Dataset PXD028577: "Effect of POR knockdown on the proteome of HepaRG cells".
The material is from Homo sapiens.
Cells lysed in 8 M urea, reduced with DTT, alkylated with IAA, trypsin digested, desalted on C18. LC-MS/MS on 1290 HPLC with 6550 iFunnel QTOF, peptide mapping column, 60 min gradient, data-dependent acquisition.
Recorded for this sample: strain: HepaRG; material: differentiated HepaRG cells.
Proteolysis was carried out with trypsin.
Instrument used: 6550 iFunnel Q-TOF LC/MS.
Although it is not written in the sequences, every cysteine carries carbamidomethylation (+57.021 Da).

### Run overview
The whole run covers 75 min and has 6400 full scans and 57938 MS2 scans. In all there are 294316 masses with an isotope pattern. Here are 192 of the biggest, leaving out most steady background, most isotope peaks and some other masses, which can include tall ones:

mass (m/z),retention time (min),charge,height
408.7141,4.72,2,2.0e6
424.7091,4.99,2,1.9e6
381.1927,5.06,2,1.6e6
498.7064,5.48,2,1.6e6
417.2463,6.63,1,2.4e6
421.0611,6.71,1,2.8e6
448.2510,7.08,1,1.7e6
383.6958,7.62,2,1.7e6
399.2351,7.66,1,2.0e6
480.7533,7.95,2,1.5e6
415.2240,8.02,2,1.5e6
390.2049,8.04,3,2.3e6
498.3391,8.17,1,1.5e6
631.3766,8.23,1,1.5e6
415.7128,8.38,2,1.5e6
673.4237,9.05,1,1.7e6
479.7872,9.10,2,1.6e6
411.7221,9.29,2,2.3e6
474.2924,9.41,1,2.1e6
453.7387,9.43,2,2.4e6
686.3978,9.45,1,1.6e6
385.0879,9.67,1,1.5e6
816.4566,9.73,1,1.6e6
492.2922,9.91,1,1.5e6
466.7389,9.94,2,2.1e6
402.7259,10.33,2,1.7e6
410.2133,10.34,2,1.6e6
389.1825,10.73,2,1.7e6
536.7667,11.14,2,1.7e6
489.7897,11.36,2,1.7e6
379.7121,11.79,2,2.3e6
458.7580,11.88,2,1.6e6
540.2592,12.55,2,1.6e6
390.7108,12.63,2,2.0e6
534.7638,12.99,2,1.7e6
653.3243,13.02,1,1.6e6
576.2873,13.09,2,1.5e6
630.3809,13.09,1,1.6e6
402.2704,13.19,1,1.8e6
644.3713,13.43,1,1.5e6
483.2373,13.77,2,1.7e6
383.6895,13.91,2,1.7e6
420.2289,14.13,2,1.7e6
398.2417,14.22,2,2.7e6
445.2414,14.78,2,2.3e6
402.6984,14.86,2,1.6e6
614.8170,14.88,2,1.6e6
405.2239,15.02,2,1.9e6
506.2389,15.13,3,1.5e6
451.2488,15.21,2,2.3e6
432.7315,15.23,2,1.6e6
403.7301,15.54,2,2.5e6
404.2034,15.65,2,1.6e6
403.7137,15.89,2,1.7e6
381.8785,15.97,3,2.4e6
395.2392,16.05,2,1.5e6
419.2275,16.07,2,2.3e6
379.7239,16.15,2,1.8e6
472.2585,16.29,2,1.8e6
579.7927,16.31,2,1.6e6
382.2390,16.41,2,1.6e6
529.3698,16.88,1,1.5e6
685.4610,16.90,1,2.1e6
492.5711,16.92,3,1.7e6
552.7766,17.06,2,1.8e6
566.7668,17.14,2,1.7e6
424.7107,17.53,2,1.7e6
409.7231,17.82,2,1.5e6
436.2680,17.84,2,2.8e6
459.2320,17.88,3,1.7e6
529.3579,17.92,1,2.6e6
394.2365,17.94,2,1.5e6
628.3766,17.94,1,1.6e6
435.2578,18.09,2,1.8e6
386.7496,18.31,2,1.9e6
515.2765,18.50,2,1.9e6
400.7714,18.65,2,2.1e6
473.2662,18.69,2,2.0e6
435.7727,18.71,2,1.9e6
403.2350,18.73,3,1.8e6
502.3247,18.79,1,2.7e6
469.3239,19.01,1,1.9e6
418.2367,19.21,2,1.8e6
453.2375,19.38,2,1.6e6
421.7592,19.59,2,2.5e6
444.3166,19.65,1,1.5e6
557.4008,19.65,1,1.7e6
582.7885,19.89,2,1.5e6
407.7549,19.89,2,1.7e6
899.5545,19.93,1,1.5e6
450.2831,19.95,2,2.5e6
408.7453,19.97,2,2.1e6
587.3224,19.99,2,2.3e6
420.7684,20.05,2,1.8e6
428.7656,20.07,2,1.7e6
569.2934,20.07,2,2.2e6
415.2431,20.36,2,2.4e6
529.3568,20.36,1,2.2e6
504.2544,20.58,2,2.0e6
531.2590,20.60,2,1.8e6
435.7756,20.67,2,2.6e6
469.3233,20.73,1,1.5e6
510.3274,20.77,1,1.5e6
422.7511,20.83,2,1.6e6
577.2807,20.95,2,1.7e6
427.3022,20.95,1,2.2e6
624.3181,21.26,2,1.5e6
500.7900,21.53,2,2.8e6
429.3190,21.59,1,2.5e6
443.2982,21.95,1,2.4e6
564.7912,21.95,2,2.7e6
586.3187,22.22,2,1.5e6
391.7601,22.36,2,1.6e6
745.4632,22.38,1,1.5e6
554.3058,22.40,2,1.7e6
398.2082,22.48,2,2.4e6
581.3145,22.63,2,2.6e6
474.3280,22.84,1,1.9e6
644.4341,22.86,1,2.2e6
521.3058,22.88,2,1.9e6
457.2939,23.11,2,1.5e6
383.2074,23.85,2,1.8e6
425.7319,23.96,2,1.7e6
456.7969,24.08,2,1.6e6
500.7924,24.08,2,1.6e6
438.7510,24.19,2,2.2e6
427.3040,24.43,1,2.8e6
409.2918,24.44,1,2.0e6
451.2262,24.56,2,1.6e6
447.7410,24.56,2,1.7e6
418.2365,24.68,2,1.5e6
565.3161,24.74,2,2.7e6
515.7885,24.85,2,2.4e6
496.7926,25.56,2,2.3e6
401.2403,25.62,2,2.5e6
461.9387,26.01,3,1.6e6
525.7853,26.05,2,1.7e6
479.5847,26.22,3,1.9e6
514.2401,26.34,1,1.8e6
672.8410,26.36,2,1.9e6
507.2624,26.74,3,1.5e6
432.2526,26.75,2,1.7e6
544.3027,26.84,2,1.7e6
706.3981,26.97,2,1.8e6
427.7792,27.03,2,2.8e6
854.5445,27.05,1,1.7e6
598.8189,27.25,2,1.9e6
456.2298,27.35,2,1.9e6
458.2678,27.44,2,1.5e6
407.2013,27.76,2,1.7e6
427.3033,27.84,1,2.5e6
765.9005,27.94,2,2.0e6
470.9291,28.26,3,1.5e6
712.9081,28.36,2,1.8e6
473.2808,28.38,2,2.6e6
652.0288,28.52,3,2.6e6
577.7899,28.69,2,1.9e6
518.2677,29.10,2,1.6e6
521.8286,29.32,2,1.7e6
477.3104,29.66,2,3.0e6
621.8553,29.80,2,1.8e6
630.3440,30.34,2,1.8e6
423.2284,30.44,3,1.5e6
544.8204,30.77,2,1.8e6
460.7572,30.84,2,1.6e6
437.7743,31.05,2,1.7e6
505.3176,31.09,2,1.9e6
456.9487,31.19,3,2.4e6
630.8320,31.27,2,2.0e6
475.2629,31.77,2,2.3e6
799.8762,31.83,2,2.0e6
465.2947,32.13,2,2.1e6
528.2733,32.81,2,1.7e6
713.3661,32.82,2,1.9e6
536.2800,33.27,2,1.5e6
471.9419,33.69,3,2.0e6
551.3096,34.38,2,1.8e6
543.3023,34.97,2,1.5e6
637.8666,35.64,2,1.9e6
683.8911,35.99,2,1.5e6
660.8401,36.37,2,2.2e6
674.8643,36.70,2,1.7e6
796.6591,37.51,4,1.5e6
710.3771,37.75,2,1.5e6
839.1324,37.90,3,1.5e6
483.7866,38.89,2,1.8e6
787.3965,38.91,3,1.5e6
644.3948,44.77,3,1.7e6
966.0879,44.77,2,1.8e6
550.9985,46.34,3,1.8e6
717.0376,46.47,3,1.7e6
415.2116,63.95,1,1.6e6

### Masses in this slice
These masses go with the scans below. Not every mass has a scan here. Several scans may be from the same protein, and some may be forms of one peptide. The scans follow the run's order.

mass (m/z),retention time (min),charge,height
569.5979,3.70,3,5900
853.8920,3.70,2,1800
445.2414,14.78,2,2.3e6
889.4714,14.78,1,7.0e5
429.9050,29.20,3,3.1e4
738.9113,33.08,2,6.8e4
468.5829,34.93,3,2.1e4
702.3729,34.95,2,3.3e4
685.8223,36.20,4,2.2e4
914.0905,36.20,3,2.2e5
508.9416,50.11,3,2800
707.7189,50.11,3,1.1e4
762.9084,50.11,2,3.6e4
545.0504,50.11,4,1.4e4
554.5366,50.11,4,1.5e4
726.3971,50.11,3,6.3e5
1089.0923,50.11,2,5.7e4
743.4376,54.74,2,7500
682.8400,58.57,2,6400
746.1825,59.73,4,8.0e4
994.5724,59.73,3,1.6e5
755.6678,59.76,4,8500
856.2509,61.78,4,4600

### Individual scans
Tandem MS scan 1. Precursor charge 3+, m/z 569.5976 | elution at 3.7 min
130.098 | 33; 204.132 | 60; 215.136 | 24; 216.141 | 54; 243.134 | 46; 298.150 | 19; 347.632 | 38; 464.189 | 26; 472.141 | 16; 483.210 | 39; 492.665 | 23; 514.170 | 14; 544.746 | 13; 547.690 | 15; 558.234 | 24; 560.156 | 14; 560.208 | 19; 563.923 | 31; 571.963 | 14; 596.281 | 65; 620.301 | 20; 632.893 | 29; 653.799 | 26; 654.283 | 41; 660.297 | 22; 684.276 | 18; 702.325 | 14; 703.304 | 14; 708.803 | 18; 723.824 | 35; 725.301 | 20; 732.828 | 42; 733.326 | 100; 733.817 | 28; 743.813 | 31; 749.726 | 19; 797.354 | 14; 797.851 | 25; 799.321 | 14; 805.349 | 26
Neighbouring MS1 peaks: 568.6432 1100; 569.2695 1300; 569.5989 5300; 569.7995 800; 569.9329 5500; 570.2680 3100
Call: LESADKSDQNNTAEGK [fairly confident]
From: THUMP domain-containing protein 1 (THUMPD1, Q9NXG2)
Peak annotations: 596.281 y11++; 204.132 y2+; 243.134 b2+; 732.828 y14++; 723.824 y14-H2O++; 563.923 precursor-NH3+++; 743.813 b14-NH3++; 653.799 y12++; 797.851 y15++ isotope; 215.136 a2+; 797.354 y15++; 544.746 b10++

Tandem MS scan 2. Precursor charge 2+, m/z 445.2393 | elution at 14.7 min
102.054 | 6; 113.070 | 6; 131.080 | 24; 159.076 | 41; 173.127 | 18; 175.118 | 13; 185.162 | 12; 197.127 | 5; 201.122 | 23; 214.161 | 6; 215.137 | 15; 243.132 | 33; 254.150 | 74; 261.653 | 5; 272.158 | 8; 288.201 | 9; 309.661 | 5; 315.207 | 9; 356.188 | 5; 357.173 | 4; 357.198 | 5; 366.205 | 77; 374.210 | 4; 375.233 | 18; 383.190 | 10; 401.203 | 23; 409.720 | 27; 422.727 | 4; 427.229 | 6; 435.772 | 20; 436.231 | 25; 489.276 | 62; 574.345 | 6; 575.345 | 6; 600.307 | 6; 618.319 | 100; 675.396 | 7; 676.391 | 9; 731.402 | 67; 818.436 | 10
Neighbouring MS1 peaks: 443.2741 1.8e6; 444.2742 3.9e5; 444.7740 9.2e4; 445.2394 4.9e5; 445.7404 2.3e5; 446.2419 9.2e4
Call: ASLENSLR [confident]
From: Keratin, type I cytoskeletal 18 (KRT18, P05783) (or a close relative)
Peak annotations: 618.319 y5+; 366.205 y6++; 254.150 b3-H2O+; 731.402 y6+; 489.276 y4+; 159.076 b2+; 243.132 int. LE; 409.720 y7++; 436.231 precursor-H2O++; 131.080 a2+; 401.203 b4+; 201.122 int. SL; 375.233 y3+; 173.127 int. SL-CO; 215.137 int. LE-CO; 175.118 y1+; 818.436 y7+; 383.190 b4-H2O+; 288.201 y2+; 272.158 b3+; 102.054 imm E; 600.307 y5-H2O+; 309.661 y5++; 357.198 y6-H2O++; 357.173 int. LEN

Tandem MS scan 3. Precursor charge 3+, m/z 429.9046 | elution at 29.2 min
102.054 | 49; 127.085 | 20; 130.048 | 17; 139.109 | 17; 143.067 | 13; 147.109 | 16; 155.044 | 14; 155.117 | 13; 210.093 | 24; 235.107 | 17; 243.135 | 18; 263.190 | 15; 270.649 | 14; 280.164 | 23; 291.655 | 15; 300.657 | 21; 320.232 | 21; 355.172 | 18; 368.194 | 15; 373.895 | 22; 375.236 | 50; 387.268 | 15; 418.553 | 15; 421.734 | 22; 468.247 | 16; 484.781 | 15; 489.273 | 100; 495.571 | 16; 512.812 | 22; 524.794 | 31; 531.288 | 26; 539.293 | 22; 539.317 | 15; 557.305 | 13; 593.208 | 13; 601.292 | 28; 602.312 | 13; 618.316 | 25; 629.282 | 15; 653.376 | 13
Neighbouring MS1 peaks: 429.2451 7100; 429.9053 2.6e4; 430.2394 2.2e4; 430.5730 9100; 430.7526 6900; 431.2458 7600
Call: [+43.0058]-NLKASLENSLR [doubtful] / NLK[+43.0058]ASLENSLR [doubtful]
These differ only in where the modification sits.
From: Keratin, type I cytoskeletal 18 (KRT18, P05783) (or a close relative), if the peptide is right
Peak annotations for the leading candidate: 489.273 y4+; 375.236 y3+; 102.054 imm E; 601.292 y5-NH3+; 618.316 y5+; 539.293 b5-H2O+; 300.657 y5-H2O++; 557.305 b5+

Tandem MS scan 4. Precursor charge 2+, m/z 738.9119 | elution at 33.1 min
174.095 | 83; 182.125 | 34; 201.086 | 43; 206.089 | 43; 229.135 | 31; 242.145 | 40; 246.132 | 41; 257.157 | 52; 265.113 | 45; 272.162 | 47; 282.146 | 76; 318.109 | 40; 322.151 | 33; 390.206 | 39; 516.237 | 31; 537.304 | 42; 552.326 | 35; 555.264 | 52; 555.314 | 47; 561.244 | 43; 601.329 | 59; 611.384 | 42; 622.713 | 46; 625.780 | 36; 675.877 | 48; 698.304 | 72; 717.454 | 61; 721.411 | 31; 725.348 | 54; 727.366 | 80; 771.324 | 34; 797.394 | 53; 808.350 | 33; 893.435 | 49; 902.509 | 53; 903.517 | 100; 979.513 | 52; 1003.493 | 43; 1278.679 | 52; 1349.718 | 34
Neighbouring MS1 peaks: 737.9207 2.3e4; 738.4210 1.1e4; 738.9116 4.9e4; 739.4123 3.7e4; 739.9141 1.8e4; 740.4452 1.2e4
Call: KAGQLLSELFTNR [doubtful] / KAGQLISELFTNR [doubtful]
The sequence fits with Ile and with Leu.
From: Liver carboxylesterase 1 (CES1, P23141) (or a close relative), if the peptide is right
Peak annotations for the leading candidate: 979.513 y8+; 257.157 b3+; 611.384 b6+; 390.206 y3+; 182.125 b2-H2O+

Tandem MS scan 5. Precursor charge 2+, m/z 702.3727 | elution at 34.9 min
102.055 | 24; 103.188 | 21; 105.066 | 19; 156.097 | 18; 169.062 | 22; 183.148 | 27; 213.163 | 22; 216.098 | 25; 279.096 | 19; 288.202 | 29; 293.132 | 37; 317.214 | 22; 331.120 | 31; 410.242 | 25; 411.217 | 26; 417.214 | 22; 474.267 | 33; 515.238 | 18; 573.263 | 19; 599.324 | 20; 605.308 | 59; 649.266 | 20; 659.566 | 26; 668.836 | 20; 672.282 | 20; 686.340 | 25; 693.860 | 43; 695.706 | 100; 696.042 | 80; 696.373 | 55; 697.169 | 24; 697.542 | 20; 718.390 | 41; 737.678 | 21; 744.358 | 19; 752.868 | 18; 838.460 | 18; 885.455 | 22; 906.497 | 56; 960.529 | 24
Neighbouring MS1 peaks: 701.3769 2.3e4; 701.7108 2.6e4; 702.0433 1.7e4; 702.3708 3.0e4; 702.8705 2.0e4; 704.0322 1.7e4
Call: SQDLAK[+43.0058]IMADIR [fairly confident]
From: Keratin, type I cytoskeletal 18 (KRT18, P05783) (or a close relative)
Peak annotations: 605.308 y5+; 693.860 precursor-NH3++; 718.390 y6+; 474.267 y4+; 331.120 b3+; 288.202 y2+; 686.340 b6+; 216.098 b2+; 960.529 y8+; 515.238 b5+

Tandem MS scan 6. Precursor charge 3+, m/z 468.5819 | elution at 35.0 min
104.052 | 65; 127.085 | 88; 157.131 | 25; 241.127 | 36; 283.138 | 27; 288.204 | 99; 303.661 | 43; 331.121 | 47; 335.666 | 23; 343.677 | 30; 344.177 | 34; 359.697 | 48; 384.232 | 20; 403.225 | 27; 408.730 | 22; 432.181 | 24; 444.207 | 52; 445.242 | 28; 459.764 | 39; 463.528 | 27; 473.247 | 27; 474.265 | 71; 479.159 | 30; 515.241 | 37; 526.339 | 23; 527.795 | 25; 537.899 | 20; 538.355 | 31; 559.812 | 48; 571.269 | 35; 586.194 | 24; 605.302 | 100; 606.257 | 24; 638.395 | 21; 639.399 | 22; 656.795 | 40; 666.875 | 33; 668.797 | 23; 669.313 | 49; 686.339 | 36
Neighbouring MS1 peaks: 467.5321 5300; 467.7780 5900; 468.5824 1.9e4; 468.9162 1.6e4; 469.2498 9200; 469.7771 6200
The same neutral mass as scan 5, in a different charge state and at about the same time. Shared peaks include scan 5's b3+, b5+, b6+, y2+, y4+ and y5+.
Call: SQDLAK[+43.0058]IMADIR [fairly confident]
From: Keratin, type I cytoskeletal 18 (KRT18, P05783) (or a close relative)
Peak annotations: 605.302 y5+; 288.204 y2+; 474.265 y4+; 104.052 imm M; 444.207 b4+; 669.313 b6-NH3+; 359.697 y6++; 331.121 b3+; 515.241 b5+; 686.339 b6+; 343.677 b6++; 445.242 y7++; 403.225 y3+

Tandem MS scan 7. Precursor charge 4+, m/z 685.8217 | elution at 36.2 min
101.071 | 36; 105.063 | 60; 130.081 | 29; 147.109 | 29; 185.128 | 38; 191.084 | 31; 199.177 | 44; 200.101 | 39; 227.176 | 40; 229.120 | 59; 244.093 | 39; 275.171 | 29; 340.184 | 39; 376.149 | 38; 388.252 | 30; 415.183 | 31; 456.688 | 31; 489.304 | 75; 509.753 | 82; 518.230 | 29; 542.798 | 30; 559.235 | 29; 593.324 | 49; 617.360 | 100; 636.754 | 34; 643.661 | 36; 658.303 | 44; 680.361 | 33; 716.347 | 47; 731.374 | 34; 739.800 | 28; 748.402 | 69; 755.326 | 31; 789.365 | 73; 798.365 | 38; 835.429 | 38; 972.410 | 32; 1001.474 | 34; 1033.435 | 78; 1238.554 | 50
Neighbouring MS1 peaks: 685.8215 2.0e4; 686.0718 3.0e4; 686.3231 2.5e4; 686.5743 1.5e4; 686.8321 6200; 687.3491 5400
Call: LLEDGEDFNLGDALDSSNSMQTIQK [fairly confident]
From: Keratin, type I cytoskeletal 18 (KRT18, P05783) (or a close relative)
Peak annotations: 617.360 y5+; 509.753 y9-H2O++; 1033.435 b9+; 489.304 y4+; 789.365 y15-NH3++; 748.402 y6+; 229.120 int. LD; 1238.554 y11+; 199.177 a2+; 227.176 b2+; 244.093 int. GDA; 185.128 int. AL; 835.429 y7+; 101.071 imm Q; 731.374 y6-NH3+; 415.183 int. LEDG; 388.252 y3+; 275.171 y2+

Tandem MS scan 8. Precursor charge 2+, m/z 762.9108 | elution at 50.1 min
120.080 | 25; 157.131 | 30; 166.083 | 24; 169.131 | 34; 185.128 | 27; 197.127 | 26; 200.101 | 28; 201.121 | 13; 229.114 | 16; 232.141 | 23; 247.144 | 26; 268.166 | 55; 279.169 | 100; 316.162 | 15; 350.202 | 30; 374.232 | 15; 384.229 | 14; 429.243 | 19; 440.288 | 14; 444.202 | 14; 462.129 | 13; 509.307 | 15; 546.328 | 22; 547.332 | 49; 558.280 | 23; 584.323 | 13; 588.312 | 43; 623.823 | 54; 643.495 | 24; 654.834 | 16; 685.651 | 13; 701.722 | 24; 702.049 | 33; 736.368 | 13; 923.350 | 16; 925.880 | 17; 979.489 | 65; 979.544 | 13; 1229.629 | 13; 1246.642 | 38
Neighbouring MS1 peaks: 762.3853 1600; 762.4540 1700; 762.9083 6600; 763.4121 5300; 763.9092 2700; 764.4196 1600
Call: FVSLEGFAQPVAIF [fairly confident]
From: Liver carboxylesterase 1 (CES1, P23141)
Peak annotations: 279.169 y2+; 979.489 b9+; 268.166 int. PVA; 1246.642 b12+; 350.202 y3+; 247.144 b2+; 120.080 imm F; 166.083 y1+; 546.328 y5+; 429.243 b4-H2O+; 316.162 b3-H2O+; 1229.629 b12-NH3+

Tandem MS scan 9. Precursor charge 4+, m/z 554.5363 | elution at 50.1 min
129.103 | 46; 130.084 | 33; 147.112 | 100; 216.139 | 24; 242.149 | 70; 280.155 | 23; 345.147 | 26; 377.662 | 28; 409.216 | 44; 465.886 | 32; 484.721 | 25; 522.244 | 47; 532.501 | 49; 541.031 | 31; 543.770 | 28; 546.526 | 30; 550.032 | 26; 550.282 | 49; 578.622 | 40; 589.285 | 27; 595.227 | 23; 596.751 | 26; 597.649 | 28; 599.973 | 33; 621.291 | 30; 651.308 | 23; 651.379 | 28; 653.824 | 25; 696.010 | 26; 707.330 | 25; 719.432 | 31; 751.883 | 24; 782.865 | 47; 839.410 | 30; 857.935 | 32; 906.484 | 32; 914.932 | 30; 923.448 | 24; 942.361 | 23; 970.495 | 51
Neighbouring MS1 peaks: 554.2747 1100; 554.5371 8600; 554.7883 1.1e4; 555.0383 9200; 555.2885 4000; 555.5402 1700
Call: LQLETEIEALKEELLFMK plus a calcium ion in place of two protons (+37.947 Da), site not determined [tentative]
From: Keratin, type I cytoskeletal 18 (KRT18, P05783) (or a close relative), if the peptide is right
Peak annotations: 147.112 y1+; 242.149 b2+; 550.282 precursor-NH3++++; 782.865 b13++; 130.084 y1-NH3+; 839.410 b14++; 651.379 y5+; 550.032 precursor-H2O++++; 653.824 b11++

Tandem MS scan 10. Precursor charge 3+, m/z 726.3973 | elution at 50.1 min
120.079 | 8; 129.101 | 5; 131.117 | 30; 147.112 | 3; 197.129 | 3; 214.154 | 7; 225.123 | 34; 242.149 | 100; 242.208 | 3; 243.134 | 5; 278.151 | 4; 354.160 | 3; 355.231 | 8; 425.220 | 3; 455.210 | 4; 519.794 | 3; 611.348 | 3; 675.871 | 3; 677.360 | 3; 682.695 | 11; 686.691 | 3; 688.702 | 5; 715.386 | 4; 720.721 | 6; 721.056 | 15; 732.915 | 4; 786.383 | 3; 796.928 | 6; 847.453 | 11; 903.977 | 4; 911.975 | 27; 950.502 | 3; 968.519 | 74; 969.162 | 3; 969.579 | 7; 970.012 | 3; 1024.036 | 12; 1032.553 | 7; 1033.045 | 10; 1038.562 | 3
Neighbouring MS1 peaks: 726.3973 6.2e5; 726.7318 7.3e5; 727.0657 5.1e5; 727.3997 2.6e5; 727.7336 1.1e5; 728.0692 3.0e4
Call: LQLETEIEALKEELLFMK [confident]
From: Keratin, type I cytoskeletal 18 (KRT18, P05783) (or a close relative)
Peak annotations: 242.149 b2+; 968.519 y16++; 225.123 b2-NH3+; 911.975 y15++; 1024.036 y17-NH3++; 847.453 y14++; 120.079 imm F; 355.231 b3+; 214.154 a2+; 1032.553 y17++; 720.721 precursor-NH3+++; 796.928 y13++; 243.134 int. LE; 688.702 y17+++; 129.101 y1-H2O+; 278.151 y2+; 611.348 y10++; 675.871 y11++; 950.502 b16++; 147.112 y1+; 425.220 y3+

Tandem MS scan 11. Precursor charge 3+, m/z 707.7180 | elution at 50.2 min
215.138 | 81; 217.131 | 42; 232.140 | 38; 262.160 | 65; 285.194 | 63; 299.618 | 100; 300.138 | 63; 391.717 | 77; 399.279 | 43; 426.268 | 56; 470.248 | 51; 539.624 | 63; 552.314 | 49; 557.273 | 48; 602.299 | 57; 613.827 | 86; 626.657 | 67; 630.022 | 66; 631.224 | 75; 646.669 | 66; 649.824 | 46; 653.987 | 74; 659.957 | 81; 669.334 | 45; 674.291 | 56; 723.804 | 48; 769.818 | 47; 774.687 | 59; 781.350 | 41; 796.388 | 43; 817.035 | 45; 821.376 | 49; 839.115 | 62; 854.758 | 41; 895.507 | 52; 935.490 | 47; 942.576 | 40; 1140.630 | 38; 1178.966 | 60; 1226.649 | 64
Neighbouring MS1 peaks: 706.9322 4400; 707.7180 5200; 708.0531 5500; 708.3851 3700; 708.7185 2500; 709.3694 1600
Call: IAAGLPMAGIPFLTTDLTYR [tentative]
From: Transmembrane protein 126A (TMEM126A, Q9H061), if the peptide is right
Peak annotations: 613.827 y10++; 1226.649 y10+; 426.268 b5+; 895.507 b10+; 552.314 y4+

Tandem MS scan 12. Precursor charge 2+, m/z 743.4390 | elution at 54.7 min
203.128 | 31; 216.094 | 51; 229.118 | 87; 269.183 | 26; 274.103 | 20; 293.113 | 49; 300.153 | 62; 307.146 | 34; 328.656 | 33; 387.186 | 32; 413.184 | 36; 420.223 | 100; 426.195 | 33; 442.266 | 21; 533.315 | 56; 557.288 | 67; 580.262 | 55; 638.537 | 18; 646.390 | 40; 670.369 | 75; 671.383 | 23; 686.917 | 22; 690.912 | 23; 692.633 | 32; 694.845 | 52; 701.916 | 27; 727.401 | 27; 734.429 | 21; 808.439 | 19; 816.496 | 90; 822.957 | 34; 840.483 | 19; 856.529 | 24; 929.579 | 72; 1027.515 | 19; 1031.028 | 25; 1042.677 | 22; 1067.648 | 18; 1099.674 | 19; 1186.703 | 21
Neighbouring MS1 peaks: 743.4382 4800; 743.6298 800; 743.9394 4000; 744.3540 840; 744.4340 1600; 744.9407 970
Call: DIASGLIGLLLICK [confident]
From: Coagulation factor V (F5, P12259)
Peak annotations: 420.223 y3+; 816.496 y7+; 229.118 b2+; 670.369 b7+; 929.579 y8+; 557.288 b6+; 300.153 b3+; 533.315 y4+; 646.390 y5+; 307.146 y2+; 426.195 b5-H2O+; 387.186 b4+; 727.401 b8+; 1042.677 y9+; 734.429 precursor-H2O++; 1186.703 y11+; 1099.674 y10+; 840.483 b9+

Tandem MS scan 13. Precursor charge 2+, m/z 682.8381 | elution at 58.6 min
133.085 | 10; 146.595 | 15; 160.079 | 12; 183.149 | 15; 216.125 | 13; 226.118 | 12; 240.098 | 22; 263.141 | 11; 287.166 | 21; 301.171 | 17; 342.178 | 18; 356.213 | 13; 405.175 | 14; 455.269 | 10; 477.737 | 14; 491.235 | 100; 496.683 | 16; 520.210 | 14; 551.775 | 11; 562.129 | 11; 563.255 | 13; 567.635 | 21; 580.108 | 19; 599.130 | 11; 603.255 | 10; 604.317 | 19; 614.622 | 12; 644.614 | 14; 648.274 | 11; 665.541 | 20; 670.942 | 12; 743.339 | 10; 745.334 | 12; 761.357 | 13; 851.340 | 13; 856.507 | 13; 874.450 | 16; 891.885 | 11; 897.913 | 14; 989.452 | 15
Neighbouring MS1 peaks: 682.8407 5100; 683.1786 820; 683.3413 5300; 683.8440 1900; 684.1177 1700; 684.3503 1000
Call: QEFGWLIPMLM [confident]
From: a variant or close relative of Liver carboxylesterase 1 (CES1, P23141)
Peak annotations: 491.235 y4+; 240.098 b2-H2O+; 604.317 y5+; 874.450 b7+; 405.175 b3+; 761.357 b6+; 648.274 b5+; 263.141 y2+; 743.339 b6-H2O+; 455.269 int. LIPM

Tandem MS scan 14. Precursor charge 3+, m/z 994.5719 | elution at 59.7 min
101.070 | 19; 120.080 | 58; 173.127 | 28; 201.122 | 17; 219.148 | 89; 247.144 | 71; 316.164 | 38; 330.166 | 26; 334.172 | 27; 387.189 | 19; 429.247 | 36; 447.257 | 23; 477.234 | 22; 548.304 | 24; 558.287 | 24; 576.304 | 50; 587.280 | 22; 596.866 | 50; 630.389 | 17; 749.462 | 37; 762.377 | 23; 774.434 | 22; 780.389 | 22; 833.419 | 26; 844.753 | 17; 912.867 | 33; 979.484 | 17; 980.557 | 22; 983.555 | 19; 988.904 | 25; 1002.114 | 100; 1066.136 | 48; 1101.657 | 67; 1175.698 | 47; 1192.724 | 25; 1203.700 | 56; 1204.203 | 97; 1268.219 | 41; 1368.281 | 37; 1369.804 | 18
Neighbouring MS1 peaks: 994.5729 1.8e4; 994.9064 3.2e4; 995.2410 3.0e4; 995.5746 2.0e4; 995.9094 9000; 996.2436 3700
Call: FVSLEGFAQPVAIFLGIPFAKPPLGPLR [fairly confident]
From: Liver carboxylesterase 1 (CES1, P23141)
Peak annotations: 1002.114 y19++; 1204.203 y23++ isotope; 219.148 a2+; 247.144 b2+; 1101.657 y21++; 120.080 imm F; 1203.700 y23++; 576.304 b5+; 596.866 y11++; 1066.136 y20++; 1175.698 y11-NH3+; 1268.219 y24++; 316.164 b3-H2O+; 1368.281 y26++; 749.462 y7+; 429.247 b4-H2O+; 173.127 int. SL-CO; 334.172 b3+; 833.419 b8-H2O+; 330.166 int. SLE; 988.904 precursor-NH3+++; 1192.724 y11+; 548.304 a5+; 558.287 b5-H2O+; 447.257 b4+; 762.377 b7-H2O+; 780.389 b7+; 387.189 int. SLEG; 101.070 imm Q; 201.122 int. SL; 979.484 b9+

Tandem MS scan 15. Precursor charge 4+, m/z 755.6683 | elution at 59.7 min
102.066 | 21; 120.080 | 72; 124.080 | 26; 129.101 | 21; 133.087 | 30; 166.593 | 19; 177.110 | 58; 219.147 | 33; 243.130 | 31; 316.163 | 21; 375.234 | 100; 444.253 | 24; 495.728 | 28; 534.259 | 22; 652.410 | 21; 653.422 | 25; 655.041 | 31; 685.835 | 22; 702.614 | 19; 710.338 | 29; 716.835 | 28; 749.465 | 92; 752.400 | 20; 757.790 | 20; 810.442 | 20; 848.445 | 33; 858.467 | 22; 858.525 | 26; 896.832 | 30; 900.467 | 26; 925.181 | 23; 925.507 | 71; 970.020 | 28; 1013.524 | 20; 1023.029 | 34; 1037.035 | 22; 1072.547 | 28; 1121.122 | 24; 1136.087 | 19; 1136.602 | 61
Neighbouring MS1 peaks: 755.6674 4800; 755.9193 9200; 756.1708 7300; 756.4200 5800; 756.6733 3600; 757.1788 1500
Call: unassigned

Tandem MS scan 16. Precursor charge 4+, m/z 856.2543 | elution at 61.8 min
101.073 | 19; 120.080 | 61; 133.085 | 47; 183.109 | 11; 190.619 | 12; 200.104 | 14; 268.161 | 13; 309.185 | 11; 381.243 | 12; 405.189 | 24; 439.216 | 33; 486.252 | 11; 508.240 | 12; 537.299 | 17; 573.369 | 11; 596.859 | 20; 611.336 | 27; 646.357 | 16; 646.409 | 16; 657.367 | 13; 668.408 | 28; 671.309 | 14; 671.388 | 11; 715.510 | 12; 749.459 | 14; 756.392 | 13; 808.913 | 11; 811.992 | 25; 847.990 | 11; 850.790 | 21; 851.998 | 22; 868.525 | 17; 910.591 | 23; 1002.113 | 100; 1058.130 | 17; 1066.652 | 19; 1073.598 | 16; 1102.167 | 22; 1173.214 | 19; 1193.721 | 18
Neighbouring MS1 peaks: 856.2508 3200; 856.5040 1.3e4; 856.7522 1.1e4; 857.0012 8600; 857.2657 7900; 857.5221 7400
Call: [+43.0058]-VLGKFVSLEGFAQPVAIFLGIPFAKPPLGPLR [doubtful] / VLGK[+43.0058]FVSLEGFAQPVAIFLGIPFAKPPLGPLR [doubtful]
These differ only in where the modification sits.
From: Liver carboxylesterase 1 (CES1, P23141), if the peptide is right
Peak annotations for the leading candidate: 1002.113 y19++; 120.080 imm F; 668.408 y19+++; 811.992 y15++; 851.998 precursor-NH3++++; 596.859 y11++; 868.525 y16++; 537.299 b10++; 1073.598 b10+; 646.357 b12++; 749.459 y7+; 200.104 int. AQ

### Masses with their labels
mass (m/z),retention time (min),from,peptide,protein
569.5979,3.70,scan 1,LESADKSDQNNTAEGK,THUMPD1
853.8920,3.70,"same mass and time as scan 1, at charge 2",LESADKSDQNNTAEGK,THUMPD1
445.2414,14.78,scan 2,ASLENSLR,KRT18 (or a close relative)
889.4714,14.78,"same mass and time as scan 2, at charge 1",ASLENSLR,KRT18 (or a close relative)
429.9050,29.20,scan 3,[+43.0058]-NLKASLENSLR (only a guess),"KRT18 (or a close relative), if the peptide is right"
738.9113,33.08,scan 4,KAGQLLSELFTNR (only a guess),"CES1 (or a close relative), if the peptide is right"
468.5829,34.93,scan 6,SQDLAK[+43.0058]IMADIR,KRT18 (or a close relative)
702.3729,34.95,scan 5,SQDLAK[+43.0058]IMADIR,KRT18 (or a close relative)
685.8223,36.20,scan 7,LLEDGEDFNLGDALDSSNSMQTIQK,KRT18 (or a close relative)
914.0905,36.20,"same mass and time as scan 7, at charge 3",LLEDGEDFNLGDALDSSNSMQTIQK,KRT18 (or a close relative)
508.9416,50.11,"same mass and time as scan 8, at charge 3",FVSLEGFAQPVAIF,CES1
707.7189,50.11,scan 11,IAAGLPMAGIPFLTTDLTYR (uncertain),"TMEM126A, if the peptide is right"
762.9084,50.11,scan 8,FVSLEGFAQPVAIF,CES1
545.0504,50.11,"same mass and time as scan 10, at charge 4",LQLETEIEALKEELLFMK,KRT18 (or a close relative)
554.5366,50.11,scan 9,LQLETEIEALKEELLFMK with a calcium ion in place of two protons (+37.947 Da) (unlocalised) (only a guess),"KRT18 (or a close relative), if the peptide is right"
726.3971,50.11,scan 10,LQLETEIEALKEELLFMK,KRT18 (or a close relative)
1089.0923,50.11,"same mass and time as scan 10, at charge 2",LQLETEIEALKEELLFMK,KRT18 (or a close relative)
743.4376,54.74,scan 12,DIASGLIGLLLICK,F5
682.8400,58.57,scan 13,QEFGWLIPMLM,a variant or close relative of CES1
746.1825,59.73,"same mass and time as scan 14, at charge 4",FVSLEGFAQPVAIFLGIPFAKPPLGPLR,CES1
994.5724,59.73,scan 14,FVSLEGFAQPVAIFLGIPFAKPPLGPLR,CES1
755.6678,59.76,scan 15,no label,-
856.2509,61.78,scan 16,[+43.0058]-VLGKFVSLEGFAQPVAIFLGIPFAKPPLGPLR (only a guess),"CES1, if the peptide is right"

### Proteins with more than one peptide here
- Scans 2, 5, 6, 7 and 10: 4 peptides of Keratin, type I cytoskeletal 18 (KRT18, P05783). These scans cover residues 197-214, 242-253, 318-325 and 383-407 of its 430 residues. Scans 3 and 9 may belong here too.
- Scans 8, 13 and 14: 3 peptides of Liver carboxylesterase 1 (CES1, P23141) or of its close relatives. Scans 4 and 16 may belong here too.